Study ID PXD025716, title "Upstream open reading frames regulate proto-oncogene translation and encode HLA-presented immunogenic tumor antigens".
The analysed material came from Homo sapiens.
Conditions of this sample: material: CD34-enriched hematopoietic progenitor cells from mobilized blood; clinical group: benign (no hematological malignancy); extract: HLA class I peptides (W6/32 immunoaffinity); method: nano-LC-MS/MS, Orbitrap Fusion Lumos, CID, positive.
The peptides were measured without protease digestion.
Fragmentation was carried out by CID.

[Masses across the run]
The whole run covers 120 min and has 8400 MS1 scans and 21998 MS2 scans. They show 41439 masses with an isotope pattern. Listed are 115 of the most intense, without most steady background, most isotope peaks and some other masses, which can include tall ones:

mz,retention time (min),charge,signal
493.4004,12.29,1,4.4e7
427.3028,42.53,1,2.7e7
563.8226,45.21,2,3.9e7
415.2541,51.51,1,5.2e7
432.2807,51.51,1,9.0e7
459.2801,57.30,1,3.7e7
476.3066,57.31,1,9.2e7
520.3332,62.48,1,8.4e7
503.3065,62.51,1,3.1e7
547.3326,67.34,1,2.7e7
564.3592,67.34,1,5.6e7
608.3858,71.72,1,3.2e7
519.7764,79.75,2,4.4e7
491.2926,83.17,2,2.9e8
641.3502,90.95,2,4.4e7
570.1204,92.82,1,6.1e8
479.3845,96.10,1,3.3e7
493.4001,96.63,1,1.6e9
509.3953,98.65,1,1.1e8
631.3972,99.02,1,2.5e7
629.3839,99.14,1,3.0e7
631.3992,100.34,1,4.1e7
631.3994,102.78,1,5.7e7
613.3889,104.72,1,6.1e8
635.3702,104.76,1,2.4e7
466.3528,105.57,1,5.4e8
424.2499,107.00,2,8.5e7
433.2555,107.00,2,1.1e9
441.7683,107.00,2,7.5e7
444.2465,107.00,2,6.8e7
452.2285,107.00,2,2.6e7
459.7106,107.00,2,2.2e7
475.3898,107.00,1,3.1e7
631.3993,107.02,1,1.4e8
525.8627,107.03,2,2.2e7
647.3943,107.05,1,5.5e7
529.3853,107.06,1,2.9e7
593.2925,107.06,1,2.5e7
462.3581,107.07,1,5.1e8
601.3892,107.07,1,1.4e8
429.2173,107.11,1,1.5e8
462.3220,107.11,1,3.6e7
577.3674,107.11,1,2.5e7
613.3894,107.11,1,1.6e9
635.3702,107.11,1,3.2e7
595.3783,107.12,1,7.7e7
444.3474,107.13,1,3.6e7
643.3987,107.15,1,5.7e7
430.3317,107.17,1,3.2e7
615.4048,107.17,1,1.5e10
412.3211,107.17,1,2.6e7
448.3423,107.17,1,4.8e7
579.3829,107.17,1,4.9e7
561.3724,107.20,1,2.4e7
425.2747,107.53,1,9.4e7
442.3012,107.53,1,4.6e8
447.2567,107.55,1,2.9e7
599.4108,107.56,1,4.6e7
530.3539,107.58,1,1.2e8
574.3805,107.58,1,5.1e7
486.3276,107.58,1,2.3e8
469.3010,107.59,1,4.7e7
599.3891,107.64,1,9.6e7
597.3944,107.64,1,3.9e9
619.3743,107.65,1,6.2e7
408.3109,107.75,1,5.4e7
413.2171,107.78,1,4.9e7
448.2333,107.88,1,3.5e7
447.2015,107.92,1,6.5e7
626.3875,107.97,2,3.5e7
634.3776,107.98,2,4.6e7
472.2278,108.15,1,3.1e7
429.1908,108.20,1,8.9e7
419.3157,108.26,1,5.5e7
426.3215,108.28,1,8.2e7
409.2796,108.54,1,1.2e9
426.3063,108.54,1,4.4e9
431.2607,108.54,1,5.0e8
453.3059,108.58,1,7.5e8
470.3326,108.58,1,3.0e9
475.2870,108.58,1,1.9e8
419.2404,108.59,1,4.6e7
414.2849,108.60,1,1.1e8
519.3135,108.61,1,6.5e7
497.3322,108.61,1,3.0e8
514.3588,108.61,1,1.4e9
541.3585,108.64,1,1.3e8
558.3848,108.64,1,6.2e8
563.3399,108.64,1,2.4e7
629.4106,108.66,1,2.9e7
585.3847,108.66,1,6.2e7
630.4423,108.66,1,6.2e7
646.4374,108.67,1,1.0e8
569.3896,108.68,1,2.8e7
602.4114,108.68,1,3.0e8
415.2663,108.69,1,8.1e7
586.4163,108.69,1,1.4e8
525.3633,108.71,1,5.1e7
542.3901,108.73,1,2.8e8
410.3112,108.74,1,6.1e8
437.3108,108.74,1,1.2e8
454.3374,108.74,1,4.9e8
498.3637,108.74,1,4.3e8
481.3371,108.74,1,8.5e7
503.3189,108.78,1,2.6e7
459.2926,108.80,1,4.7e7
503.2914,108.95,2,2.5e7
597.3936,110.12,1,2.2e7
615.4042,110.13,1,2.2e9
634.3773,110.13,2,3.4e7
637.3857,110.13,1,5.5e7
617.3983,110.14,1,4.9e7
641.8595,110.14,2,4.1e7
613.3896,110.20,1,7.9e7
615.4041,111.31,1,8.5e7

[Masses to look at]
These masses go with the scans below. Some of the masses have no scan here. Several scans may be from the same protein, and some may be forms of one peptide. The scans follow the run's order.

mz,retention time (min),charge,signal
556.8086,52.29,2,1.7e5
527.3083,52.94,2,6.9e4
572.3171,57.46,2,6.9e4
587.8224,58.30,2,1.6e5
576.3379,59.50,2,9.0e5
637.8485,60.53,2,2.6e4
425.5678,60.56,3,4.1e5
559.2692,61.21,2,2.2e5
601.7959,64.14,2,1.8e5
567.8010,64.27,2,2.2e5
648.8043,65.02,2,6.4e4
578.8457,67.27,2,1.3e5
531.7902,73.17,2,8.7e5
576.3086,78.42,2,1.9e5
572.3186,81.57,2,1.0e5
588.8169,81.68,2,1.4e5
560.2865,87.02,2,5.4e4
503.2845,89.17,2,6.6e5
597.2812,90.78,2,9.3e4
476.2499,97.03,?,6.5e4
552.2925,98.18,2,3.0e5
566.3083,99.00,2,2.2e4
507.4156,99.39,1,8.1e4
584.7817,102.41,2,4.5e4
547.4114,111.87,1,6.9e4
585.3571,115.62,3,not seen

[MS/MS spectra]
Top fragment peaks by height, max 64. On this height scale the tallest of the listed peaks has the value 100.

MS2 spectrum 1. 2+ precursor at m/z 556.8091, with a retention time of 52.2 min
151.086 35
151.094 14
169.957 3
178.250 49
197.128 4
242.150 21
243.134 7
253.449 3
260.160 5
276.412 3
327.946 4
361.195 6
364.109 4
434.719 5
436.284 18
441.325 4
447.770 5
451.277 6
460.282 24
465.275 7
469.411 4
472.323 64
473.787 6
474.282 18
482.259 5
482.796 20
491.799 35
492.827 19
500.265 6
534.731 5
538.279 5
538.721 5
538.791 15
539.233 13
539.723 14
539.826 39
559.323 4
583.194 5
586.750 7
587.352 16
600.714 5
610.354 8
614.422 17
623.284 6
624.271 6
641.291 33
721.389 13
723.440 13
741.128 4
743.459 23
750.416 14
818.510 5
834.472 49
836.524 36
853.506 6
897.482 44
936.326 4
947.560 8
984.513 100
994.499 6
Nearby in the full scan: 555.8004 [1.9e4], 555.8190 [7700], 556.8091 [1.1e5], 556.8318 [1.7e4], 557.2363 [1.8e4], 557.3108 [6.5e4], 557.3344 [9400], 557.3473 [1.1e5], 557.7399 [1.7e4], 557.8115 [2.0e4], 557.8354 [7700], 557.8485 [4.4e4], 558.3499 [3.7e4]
Proposed peptides: {"KSFYDARLL": "99%"}
Protein: Kelch repeat and BTB domain-containing protein 7 (KBTBD7, Q8WVZ9) (or a close relative)
What each peak is: 984.513 y8; 472.323 y4; 897.482 y7; 641.291 b5; 587.352 y5; 750.416 y6; 624.271 b5-NH3; 623.284 b5-H2O; 482.259 b8-H2O++; 434.719 b7++

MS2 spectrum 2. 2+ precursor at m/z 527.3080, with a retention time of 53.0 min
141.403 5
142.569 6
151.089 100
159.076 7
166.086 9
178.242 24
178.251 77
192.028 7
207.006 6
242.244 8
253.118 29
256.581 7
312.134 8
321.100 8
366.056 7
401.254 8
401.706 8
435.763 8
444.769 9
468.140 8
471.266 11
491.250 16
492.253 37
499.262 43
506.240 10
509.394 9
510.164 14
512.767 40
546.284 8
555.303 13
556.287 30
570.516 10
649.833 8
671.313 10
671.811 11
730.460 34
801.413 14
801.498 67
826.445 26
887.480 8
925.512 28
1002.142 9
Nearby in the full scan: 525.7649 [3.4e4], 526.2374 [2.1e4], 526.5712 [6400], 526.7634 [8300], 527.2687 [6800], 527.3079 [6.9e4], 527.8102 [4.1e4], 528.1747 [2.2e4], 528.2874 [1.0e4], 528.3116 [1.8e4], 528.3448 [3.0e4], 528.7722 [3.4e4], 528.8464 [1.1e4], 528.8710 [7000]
Proposed peptides: {"KVKNLFASF": "99%"}
Protein: E3 SUMO-protein ligase RanBP2 (RANBP2, P49792)
What each peak is: 801.498 b7; 730.460 b6; 253.118 y2; 925.512 y8; 826.445 y7; 444.769 b8++; 166.086 y1; 401.254 b7++; 435.763 b8-H2O++

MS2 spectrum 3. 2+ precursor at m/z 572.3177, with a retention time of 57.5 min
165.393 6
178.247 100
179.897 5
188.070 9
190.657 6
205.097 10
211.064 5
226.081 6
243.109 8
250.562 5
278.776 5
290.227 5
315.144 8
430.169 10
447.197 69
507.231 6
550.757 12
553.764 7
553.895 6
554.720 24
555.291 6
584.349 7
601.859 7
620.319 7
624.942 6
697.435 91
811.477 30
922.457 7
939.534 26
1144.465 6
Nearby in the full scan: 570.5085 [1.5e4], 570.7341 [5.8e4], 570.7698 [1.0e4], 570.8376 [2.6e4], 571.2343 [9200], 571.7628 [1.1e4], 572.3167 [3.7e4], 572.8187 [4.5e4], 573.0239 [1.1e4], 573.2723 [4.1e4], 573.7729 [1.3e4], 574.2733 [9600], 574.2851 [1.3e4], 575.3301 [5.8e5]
Proposed peptides: {"SVQRLINQW": "99%"}
Protein: Nucleoporin NUP42 (NUP42, O15504)
What each peak is: 697.435 b6; 447.197 y3; 811.477 b7; 939.534 b8; 430.169 y3-NH3; 205.097 y1; 243.109 internal NQ; 315.144 y2-H2O; 584.349 b5

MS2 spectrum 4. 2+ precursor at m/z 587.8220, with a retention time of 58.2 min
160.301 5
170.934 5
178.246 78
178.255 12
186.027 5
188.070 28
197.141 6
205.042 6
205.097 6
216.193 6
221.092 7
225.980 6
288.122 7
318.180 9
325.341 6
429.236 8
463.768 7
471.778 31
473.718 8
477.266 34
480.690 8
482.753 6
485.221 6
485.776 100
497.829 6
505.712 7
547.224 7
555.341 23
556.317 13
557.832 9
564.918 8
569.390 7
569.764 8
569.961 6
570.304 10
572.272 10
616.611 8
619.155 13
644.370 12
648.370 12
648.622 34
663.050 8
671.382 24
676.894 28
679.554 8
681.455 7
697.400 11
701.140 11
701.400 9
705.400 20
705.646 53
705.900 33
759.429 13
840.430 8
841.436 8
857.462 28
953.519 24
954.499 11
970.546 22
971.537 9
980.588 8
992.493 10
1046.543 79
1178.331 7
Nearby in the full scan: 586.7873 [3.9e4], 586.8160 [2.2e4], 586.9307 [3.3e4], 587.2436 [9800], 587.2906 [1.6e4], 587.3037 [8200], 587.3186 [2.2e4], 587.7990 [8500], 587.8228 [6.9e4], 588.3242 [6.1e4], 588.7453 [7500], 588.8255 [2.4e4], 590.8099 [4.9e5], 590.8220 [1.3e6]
Proposed peptides: {"KGTERVWLW": "99%"}
Protein: E3 SUMO-protein ligase RanBP2 (RANBP2, P49792)
What each peak is: 485.776 b8++; 1046.543 y8; 477.266 b8-NH3++; 857.462 b7; 671.382 b6; 953.519 b8-NH3; 555.341 internal RVWL; 970.546 b8; 759.429 y5; 318.180 y2; 429.236 b7++; 841.436 b7-NH3 iso1; 840.430 b7-NH3; 205.097 y1

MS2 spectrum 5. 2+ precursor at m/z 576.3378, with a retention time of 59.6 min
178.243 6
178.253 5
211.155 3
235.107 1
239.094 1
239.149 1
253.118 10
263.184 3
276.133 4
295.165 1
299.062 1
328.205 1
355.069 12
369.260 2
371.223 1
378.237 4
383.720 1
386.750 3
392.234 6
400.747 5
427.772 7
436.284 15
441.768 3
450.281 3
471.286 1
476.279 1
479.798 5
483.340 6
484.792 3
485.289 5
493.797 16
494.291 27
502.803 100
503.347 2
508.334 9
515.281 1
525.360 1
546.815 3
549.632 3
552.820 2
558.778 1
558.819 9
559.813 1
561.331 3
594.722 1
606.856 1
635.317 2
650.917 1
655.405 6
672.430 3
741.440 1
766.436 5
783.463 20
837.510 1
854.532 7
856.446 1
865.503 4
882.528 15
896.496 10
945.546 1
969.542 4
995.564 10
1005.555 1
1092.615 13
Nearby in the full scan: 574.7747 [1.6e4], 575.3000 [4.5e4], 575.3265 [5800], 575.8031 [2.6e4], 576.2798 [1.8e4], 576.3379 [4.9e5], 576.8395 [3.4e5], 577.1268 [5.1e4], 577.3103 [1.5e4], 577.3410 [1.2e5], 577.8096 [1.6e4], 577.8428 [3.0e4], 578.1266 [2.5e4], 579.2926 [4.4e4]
Proposed peptides: {"RVLRFQVSF": "99%"}
Protein: Cyclin-Q (CCNQ, Q8N1B3)
What each peak is: 783.463 b6-NH3; 493.797 b8++; 882.528 b7-NH3; 995.564 y8; 896.496 y7; 253.118 y2; 508.334 b4-NH3; 655.405 b5-NH3; 392.234 b6-NH3++; 400.747 b6++; 441.768 b7-NH3++; 450.281 b7++; 263.184 b4++; 484.792 b8-H2O++; 672.430 b5; 369.260 b3; 525.360 b4; 239.149 b2-NH3; 328.205 b5-NH3++; 235.107 y2-H2O

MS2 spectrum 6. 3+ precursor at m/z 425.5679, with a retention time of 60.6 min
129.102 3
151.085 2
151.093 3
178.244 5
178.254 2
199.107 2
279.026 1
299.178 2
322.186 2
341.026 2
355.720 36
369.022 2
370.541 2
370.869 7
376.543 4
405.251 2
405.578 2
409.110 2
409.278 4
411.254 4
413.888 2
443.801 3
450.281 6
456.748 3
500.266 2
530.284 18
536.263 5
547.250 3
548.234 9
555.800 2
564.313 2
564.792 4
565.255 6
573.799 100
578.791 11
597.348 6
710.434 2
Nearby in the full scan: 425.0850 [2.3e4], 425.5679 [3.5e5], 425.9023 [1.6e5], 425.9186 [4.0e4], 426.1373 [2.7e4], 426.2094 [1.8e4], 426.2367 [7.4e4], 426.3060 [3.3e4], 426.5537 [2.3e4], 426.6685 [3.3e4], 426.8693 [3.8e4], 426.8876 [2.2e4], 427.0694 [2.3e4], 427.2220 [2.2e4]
Proposed peptides: {"KSFSDLFKRF": "99%"}
Protein: Transforming acidic coiled-coil-containing protein 3 (TACC3, Q9Y6A5)
What each peak is: 573.799 y9++; 355.720 y5++; 530.284 y8++; 548.234 b5-NH3; 450.281 y3; 565.255 b5; 597.348 y4; 564.792 y9-H2O++; 456.748 y7++; 547.250 b5-H2O; 299.178 y4++; 322.186 y2; 710.434 y5; 199.107 b2-NH3

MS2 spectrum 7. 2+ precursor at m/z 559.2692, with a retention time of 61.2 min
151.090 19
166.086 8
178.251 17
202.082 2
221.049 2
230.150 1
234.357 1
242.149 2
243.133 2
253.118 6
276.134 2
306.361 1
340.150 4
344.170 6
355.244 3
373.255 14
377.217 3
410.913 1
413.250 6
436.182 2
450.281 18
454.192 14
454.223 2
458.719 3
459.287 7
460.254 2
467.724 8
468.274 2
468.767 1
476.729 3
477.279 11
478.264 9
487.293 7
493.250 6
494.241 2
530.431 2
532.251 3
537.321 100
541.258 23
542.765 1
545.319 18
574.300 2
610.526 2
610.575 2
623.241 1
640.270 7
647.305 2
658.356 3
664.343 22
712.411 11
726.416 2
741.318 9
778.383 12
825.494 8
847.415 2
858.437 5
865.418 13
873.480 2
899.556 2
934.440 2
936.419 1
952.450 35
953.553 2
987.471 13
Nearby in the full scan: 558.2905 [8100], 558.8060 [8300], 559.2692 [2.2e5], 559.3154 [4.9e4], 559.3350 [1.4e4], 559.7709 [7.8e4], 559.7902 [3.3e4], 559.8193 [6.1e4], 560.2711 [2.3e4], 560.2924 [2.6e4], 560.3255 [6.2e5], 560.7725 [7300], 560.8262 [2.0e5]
Proposed peptides: {"KTFTWNSSF": "99%"}
Protein: Zinc finger protein 684 (ZNF684, Q5T5D7)
What each peak is: 952.450 b8; 664.343 b5; 454.192 y4; 865.418 b7; 778.383 b6; 478.264 b4; 741.318 y6; 467.724 b8-H2O++; 166.086 y1; 640.270 y5; 253.118 y2; 340.150 y3; 377.217 b3; 476.729 b8++; 460.254 b4-H2O; 934.440 b8-H2O; 436.182 y4-H2O; 847.415 b7-H2O; 623.241 y5-NH3; 230.150 b2

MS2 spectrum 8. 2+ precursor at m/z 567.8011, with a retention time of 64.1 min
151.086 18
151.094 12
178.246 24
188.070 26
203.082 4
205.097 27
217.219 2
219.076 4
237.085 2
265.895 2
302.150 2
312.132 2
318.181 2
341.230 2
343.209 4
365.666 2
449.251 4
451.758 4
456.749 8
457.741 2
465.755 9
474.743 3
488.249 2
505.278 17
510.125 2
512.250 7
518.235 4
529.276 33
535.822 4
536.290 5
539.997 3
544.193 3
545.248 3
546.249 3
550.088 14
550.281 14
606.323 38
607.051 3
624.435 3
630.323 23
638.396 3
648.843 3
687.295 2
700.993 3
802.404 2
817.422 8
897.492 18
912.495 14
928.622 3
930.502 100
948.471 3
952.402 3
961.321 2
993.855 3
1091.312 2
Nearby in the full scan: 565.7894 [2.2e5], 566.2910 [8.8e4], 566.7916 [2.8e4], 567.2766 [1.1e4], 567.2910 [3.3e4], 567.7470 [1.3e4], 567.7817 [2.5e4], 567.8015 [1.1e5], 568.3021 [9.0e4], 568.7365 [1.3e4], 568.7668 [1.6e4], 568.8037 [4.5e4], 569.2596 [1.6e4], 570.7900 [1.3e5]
Proposed peptides: {"KTFQTPNLW": "99%"}
Protein: Nicotinamide/nicotinic acid mononucleotide adenylyltransferase 3 (NMNAT3, Q96T66)
What each peak is: 930.502 b8; 606.323 b5; 529.276 y4; 205.097 y1; 630.323 y5; 505.278 b4; 912.495 b8-H2O; 465.755 b8++; 456.749 b8-H2O++; 817.422 b7; 512.250 y4-NH3; 488.249 b4-NH3; 318.181 y2

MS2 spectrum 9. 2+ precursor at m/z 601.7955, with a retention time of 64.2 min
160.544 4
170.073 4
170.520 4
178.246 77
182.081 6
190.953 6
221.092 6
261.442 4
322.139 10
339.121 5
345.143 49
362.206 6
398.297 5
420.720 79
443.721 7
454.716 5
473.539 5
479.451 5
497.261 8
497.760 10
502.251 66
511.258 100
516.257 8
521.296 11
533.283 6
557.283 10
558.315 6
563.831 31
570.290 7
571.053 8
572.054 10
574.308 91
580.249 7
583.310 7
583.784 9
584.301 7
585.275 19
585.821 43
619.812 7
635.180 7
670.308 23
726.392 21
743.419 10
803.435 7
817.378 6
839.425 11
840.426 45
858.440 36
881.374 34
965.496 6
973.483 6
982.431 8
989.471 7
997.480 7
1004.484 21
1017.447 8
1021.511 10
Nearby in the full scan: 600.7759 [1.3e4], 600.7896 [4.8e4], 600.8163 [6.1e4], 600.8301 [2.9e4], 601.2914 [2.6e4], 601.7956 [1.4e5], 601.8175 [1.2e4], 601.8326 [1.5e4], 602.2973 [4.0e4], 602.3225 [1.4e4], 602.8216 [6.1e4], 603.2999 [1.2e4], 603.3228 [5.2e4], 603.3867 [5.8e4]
Proposed peptides: {"QTRFPLDYY": "99%"}
Protein: Ubiquitin-associated protein 2-like (UBAP2L, Q14157)
What each peak is: 511.258 b8++; 420.720 b7-H2O++; 502.251 b8-H2O++; 345.143 y2; 858.440 b7; 670.308 y5; 1004.484 b8-NH3; 726.392 b6-NH3; 743.419 b6; 1021.511 b8; 516.257 b4-NH3; 817.378 y6; 533.283 b4; 973.483 y7; 182.081 y1

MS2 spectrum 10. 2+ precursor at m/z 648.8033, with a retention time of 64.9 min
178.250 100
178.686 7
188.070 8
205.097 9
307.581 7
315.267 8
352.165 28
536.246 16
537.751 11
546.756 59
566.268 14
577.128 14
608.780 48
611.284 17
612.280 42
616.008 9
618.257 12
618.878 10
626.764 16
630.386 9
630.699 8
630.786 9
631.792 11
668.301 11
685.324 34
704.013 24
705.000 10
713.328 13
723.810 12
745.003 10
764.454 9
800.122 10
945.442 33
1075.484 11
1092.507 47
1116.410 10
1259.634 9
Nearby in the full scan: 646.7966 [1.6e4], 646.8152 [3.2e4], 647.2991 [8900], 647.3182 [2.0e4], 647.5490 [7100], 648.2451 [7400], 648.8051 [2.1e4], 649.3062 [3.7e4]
Proposed peptides: {"QSRPDTPYFW": "90%"}
Protein: Protein NYNRIN (NYNRIN, Q9P2P1)
What each peak is: 546.756 b9++; 1092.507 b9; 612.280 y4; 685.324 b6; 945.442 b8; 352.165 y2; 566.268 b5-H2O; 713.328 y5; 1075.484 b9-NH3; 537.751 b9-H2O++; 668.301 b6-NH3; 205.097 y1

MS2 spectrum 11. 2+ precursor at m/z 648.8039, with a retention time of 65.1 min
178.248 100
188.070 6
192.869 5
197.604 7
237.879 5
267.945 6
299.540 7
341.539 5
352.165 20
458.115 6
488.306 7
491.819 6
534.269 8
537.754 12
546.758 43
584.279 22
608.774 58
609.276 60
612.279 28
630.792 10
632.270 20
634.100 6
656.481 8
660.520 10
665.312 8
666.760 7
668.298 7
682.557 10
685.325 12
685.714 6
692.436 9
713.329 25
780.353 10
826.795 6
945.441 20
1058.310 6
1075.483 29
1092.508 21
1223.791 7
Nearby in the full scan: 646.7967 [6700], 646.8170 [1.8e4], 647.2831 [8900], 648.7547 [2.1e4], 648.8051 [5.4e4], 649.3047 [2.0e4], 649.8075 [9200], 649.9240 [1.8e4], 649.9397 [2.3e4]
Same precursor as scan 10 and at about the same time. Recurring here: that scan's b6, b8, b9, b9++, y2, y4 and y5.
Proposed peptides: {"QSRPDTPYFW": "90%"}
Protein: Protein NYNRIN (NYNRIN, Q9P2P1)
What each peak is: 546.758 b9++; 1075.483 b9-NH3; 612.279 y4; 713.329 y5; 584.279 b5; 1092.508 b9; 945.441 b8; 352.165 y2; 685.325 b6; 537.754 b9-H2O++; 668.298 b6-NH3

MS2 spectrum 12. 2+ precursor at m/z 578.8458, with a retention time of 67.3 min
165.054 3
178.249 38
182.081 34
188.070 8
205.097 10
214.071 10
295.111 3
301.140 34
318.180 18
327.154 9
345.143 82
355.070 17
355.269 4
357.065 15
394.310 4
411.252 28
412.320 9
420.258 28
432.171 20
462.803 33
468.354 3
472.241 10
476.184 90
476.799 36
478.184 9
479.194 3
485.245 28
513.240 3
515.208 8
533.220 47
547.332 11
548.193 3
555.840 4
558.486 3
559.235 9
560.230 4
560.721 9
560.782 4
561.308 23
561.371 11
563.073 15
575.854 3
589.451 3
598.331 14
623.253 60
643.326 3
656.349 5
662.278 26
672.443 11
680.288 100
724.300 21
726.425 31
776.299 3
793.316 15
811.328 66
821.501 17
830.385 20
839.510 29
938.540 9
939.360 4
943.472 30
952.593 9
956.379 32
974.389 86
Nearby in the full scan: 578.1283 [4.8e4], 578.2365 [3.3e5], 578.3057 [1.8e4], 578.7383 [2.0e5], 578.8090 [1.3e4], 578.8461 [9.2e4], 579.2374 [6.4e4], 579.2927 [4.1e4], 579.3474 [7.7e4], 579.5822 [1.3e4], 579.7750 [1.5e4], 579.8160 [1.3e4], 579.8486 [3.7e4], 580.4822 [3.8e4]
Proposed peptides: {"RGVGDIKILW": "99%"}
Protein: E3 SUMO-protein ligase RanBP2 (RANBP2, P49792)
What each peak is: 476.799 b9++; 726.425 b7; 839.510 b8; 485.245 b5; 411.252 b8-H2O++; 420.258 b8++; 318.180 y2; 821.501 b8-H2O; 598.331 b6; 672.443 y5; 205.097 y1; 952.593 b9
Further peaks fit a co-eluting peptide: SSEQTFMYY (2+, m/z 578.24): 182.081 y1; 345.143 y2; 432.171 b4; 476.184 y3; 533.220 b5; 623.253 y4; 680.288 b6; 724.300 y5; 811.328 b7; 974.389 b8

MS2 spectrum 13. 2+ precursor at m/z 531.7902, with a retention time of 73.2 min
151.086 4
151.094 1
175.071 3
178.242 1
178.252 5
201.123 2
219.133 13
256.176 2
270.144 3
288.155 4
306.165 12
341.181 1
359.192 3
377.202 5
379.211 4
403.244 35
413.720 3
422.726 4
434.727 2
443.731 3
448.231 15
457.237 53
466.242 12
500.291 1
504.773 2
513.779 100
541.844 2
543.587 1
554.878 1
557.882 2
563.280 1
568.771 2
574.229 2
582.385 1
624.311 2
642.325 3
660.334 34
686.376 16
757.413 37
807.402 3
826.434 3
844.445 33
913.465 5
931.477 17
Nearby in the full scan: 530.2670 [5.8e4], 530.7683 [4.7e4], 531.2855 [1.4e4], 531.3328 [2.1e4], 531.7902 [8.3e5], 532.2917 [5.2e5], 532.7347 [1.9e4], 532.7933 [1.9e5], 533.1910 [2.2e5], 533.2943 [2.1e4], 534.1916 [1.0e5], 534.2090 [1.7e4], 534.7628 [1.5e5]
Proposed peptides: {"RVFPWASSL": "99%"}
Protein: Ras-responsive element-binding protein 1 (RREB1, Q92766)
What each peak is: 457.237 b8-H2O++; 757.413 b6; 403.244 b3; 660.334 y6; 844.445 b7; 931.477 b8; 686.376 b5; 219.133 y2; 466.242 b8++; 306.165 y3; 913.465 b8-H2O; 377.202 y4; 379.211 b6++; 288.155 y3-H2O; 422.726 b7++; 807.402 y7; 359.192 y4-H2O; 642.325 y6-H2O; 413.720 b7-H2O++; 175.071 internal SS; 826.434 b7-H2O; 201.123 y2-H2O; 256.176 b2; 563.280 y5

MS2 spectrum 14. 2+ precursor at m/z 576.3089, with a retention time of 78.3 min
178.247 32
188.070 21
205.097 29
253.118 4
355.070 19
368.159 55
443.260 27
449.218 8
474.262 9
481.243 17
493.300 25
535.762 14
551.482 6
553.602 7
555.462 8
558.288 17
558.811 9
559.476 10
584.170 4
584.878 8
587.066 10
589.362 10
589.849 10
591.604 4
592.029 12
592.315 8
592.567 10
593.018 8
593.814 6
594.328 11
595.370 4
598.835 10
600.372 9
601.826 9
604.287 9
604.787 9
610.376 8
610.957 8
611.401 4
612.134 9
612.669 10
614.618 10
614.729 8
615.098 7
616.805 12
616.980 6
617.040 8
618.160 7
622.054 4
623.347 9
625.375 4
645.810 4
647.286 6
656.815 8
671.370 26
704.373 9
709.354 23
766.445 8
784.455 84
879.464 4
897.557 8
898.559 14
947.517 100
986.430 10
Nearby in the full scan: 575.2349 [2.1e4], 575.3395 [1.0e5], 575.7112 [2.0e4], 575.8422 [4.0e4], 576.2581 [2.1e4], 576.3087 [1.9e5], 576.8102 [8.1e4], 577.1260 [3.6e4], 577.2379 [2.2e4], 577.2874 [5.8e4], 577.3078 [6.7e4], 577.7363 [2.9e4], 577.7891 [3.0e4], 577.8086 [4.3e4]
Proposed peptides: {"GSKVADLLYW": "99%"}
Protein: Reticulon-2 (RTN2, O75298)
What each peak is: 947.517 b9; 784.455 b8; 368.159 y2; 205.097 y1; 443.260 b5; 671.370 b7; 709.354 y5; 481.243 y3; 558.288 b6; 594.328 y4; 474.262 b9++; 766.445 b8-H2O; 879.464 y7

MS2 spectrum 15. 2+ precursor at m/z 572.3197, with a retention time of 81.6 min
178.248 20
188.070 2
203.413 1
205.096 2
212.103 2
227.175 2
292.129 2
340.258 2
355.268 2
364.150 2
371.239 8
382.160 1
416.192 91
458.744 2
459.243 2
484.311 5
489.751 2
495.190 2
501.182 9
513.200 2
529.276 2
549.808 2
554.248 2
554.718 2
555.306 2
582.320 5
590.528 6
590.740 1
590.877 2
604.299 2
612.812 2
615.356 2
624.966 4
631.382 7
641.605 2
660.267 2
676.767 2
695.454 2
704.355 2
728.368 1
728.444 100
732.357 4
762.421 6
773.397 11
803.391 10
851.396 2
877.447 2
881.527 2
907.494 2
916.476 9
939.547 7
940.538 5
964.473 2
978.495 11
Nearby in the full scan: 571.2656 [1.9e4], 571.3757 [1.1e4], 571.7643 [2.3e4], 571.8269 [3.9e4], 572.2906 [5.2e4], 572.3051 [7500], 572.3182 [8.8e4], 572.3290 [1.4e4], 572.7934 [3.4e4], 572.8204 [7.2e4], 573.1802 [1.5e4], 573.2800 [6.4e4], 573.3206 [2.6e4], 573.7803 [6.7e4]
Proposed peptides: {"RITPFLPNW": "99%"}
Protein: Transmembrane protein 41B (TMEM41B, Q5BJD5)
What each peak is: 728.444 b6; 416.192 y3; 773.397 y6; 371.239 b3; 939.547 b8; 212.103 internal PN; 615.356 b5; 529.276 y4; 205.096 y1

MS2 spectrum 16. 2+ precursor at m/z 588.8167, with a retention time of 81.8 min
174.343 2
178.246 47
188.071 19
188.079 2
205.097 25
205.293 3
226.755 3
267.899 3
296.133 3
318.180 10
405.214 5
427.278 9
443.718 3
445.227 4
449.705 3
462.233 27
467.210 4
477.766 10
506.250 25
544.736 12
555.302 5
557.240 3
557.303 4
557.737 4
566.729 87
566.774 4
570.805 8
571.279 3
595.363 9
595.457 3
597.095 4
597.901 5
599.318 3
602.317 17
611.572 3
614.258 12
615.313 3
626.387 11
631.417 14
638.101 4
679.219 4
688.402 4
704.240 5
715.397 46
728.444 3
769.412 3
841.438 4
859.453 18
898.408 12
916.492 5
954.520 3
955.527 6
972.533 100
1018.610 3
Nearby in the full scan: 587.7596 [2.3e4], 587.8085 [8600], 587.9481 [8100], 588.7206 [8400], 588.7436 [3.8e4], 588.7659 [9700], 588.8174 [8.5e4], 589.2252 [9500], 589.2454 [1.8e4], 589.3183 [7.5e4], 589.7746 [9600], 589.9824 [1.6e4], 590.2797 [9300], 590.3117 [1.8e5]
Proposed peptides: {"KSDASLLGSLW": "99%"}
Protein: RecQ-like DNA helicase BLM (BLM, P54132)
What each peak is: 972.533 b10; 715.397 b7; 462.233 y4; 205.097 y1; 859.453 b9; 602.317 b6; 477.766 b10-H2O++; 318.180 y2; 405.214 y3; 557.303 y5-H2O; 841.438 b9-H2O; 688.402 y6; 954.520 b10-H2O

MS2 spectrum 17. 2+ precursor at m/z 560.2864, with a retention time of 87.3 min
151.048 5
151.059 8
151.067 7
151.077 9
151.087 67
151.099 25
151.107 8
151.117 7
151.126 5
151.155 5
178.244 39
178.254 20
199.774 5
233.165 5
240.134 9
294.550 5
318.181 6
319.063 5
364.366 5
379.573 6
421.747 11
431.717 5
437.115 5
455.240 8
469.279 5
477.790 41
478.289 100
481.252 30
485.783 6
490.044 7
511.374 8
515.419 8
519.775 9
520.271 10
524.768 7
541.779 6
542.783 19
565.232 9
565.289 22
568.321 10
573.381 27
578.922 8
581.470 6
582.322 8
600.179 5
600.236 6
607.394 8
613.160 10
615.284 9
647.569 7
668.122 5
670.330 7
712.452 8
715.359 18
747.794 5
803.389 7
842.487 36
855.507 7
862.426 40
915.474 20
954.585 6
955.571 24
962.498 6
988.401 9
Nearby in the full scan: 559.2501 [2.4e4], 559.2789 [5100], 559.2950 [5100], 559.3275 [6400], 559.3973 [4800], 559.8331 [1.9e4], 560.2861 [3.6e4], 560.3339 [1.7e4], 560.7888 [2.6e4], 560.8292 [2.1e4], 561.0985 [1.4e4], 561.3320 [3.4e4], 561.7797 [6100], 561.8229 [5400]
Proposed peptides: {"ASVFM[+15.9949]LHIW": "99%"}
Protein: Protein transport protein Sec61 subunit beta (SEC61B, P60468)
What each peak is: 862.426 y6; 481.252 y7++; 915.474 b8; 715.359 y5; 568.321 y4; 240.134 b3-H2O; 455.240 y3; 524.768 y8++; 318.181 y2; 431.717 y6++

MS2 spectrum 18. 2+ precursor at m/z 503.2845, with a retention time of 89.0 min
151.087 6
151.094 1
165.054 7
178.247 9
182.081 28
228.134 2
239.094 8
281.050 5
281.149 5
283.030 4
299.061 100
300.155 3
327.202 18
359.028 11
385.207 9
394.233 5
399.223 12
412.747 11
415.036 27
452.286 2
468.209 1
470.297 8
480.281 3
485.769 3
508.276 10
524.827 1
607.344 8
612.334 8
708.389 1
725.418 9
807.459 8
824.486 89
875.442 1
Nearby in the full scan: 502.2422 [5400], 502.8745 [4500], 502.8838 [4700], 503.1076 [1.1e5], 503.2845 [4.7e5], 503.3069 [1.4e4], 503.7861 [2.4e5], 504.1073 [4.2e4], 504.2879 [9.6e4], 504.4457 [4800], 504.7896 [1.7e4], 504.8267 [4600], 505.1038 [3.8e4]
Proposed peptides: {"ALDVVNLVY": "99%"}
Protein: Apolipoprotein L3 (APOL3, O95236)
What each peak is: 824.486 b8; 182.081 y1; 327.202 internal VNL; 399.223 b4; 508.276 y4; 725.418 b7; 607.344 y5; 612.334 b6; 807.459 b8-NH3; 281.149 y2; 394.233 y3; 480.281 b5-H2O; 300.155 b3; 228.134 internal NL; 708.389 b7-NH3

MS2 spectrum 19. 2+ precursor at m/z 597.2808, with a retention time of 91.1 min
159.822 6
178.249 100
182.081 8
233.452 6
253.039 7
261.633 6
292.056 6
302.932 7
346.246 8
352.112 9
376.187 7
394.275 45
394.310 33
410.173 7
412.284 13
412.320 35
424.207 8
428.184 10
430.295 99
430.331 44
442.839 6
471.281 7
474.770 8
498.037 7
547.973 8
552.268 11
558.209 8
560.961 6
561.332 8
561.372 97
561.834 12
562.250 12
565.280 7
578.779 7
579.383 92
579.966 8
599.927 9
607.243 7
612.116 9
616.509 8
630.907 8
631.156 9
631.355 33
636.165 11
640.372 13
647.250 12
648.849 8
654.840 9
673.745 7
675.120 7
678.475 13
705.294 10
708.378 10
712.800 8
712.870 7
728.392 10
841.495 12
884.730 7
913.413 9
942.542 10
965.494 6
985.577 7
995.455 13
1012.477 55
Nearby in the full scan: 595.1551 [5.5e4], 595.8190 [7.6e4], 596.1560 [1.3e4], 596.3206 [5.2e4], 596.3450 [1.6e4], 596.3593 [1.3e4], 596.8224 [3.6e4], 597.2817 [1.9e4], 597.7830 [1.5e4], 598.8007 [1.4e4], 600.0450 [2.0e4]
Proposed peptides: {"FIDLNYM[+15.9949]VY": "90%"}
Protein: Glyceraldehyde-3-phosphate dehydrogenase (GAPDH, P04406)
What each peak is: 1012.477 b8; 995.455 b8-NH3; 705.294 y5; 428.184 y3; 913.413 b7; 182.081 y1; 565.280 parent-CH4SO++; 376.187 b3; 410.173 y3-H2O

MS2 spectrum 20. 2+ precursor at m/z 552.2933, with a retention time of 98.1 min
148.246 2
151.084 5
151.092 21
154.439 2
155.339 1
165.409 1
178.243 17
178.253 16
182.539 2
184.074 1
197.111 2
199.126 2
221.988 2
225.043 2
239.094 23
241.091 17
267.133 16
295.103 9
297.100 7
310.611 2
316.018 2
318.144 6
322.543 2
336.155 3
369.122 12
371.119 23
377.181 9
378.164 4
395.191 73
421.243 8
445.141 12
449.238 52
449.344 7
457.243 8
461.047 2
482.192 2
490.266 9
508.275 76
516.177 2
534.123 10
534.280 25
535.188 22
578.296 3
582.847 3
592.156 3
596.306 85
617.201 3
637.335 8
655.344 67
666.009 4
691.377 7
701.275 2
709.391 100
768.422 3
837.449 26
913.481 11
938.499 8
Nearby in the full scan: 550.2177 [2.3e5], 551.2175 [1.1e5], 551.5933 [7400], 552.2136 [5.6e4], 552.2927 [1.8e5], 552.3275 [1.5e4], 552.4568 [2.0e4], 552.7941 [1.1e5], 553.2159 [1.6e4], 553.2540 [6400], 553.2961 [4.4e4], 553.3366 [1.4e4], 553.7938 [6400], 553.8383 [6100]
Proposed peptides: {"ATYIFLQTF": "99%"}
Protein: Transmembrane protein 41B (TMEM41B, Q5BJD5)
What each peak is: 709.391 b6; 596.306 b5; 508.275 y4; 395.191 y3; 655.344 y5; 449.238 b4; 837.449 b7; 267.133 y2; 913.481 y7-H2O; 490.266 y4-H2O; 377.181 y3-H2O; 637.335 y5-H2O; 421.243 a4; 938.499 b8; 691.377 b6-H2O; 318.144 b3-H2O; 378.164 y3-NH3; 578.296 b5-H2O; 336.155 b3; 768.422 y6

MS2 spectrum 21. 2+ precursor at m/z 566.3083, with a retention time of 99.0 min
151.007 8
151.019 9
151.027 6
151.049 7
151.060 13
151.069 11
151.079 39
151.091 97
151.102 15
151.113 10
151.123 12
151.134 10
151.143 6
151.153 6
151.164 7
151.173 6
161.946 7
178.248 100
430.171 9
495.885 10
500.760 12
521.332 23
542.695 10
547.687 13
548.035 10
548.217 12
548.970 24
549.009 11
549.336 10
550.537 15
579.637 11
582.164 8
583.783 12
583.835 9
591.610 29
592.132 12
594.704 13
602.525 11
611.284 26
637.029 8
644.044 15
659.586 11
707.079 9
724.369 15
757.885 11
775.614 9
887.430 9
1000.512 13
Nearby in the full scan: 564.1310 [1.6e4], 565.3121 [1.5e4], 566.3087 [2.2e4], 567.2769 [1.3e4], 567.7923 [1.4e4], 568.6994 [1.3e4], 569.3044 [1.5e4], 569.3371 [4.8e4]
Proposed peptides: {"YLNGYIYIL": "80%"}
Protein: Kelch repeat and BTB domain-containing protein 7 (KBTBD7, Q8WVZ9) (or a close relative), if the peptide is right
What each peak is: 611.284 b5; 521.332 y4; 724.369 b6; 1000.512 b8; 887.430 b7

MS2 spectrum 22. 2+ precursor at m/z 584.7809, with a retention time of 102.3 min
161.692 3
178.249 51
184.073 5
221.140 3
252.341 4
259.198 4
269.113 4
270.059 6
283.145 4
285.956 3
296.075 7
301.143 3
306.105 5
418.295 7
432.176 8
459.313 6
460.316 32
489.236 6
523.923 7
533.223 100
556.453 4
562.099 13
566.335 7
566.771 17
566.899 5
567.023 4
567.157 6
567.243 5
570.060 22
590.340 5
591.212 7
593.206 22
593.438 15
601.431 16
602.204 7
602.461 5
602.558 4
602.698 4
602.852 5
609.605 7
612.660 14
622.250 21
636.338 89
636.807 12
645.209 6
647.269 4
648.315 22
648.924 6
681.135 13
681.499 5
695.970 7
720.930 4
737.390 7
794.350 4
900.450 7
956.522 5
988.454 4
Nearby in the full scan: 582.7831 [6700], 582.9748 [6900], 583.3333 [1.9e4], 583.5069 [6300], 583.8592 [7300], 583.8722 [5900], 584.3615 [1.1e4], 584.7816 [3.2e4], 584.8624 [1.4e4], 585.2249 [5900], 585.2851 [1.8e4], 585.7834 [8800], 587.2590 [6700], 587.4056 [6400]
Proposed peptides: {"FLDFITYSY": "85%"}
Protein: V-type proton ATPase subunit d 1 (ATP6V0D1, P61421)
What each peak is: 533.223 y4; 636.338 b5; 432.176 y3; 737.390 b6; 900.450 b7; 269.113 y2

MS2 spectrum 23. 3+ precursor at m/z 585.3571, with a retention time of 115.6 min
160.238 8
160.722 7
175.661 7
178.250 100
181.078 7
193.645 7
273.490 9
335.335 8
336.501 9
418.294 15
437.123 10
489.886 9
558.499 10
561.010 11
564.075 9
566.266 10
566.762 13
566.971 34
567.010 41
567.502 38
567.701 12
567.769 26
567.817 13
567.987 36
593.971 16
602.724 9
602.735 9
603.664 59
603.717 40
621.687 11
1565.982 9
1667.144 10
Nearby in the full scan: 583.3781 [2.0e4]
Proposed peptides: no confident match

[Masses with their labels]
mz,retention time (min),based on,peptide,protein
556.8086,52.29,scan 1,KSFYDARLL,KBTBD7 (or a close relative)
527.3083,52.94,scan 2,KVKNLFASF,RANBP2
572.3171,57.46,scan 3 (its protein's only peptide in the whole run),SVQRLINQW,NUP42 (rests on one peptide)
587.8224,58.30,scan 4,KGTERVWLW,RANBP2
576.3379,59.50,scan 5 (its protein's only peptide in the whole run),RVLRFQVSF,CCNQ (rests on one peptide)
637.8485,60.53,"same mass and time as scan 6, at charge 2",KSFSDLFKRF,TACC3
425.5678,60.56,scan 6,KSFSDLFKRF,TACC3
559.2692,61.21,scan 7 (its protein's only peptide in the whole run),KTFTWNSSF,ZNF684 (rests on one peptide)
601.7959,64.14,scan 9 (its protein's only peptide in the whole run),QTRFPLDYY,UBAP2L (rests on one peptide)
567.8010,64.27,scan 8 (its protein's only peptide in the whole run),KTFQTPNLW,NMNAT3 (rests on one peptide)
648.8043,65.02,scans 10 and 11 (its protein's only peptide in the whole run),QSRPDTPYFW,NYNRIN (rests on one peptide)
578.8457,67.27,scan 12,RGVGDIKILW,RANBP2
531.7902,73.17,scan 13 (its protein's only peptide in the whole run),RVFPWASSL,RREB1 (rests on one peptide)
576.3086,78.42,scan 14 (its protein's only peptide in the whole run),GSKVADLLYW,RTN2 (rests on one peptide)
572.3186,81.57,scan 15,RITPFLPNW,TMEM41B
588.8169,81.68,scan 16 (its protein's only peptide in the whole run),KSDASLLGSLW,BLM (rests on one peptide)
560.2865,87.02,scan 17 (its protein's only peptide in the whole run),ASVFM[+15.9949]LHIW,SEC61B (rests on one peptide)
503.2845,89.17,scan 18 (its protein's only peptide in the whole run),ALDVVNLVY,APOL3 (rests on one peptide)
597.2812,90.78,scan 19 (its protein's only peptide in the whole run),FIDLNYM[+15.9949]VY,GAPDH (rests on one peptide)
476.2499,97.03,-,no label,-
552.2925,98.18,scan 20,ATYIFLQTF,TMEM41B
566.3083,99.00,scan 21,YLNGYIYIL (uncertain),"KBTBD7 (or a close relative), if the peptide is right"
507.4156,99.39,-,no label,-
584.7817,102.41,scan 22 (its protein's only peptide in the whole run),FLDFITYSY,ATP6V0D1 (rests on one peptide)
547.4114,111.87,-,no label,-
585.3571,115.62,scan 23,no label,-

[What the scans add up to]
- Scans 2, 4 and 12: 3 peptides of E3 SUMO-protein ligase RanBP2 (RANBP2, P49792). These scans cover residues 2396-2404, 2592-2600 and 2953-2962 of its 3224 residues.
- Scans 15 and 20: 2 peptides of Transmembrane protein 41B (TMEM41B, Q5BJD5). These scans cover residues 119-127 and 205-213 of its 291 residues.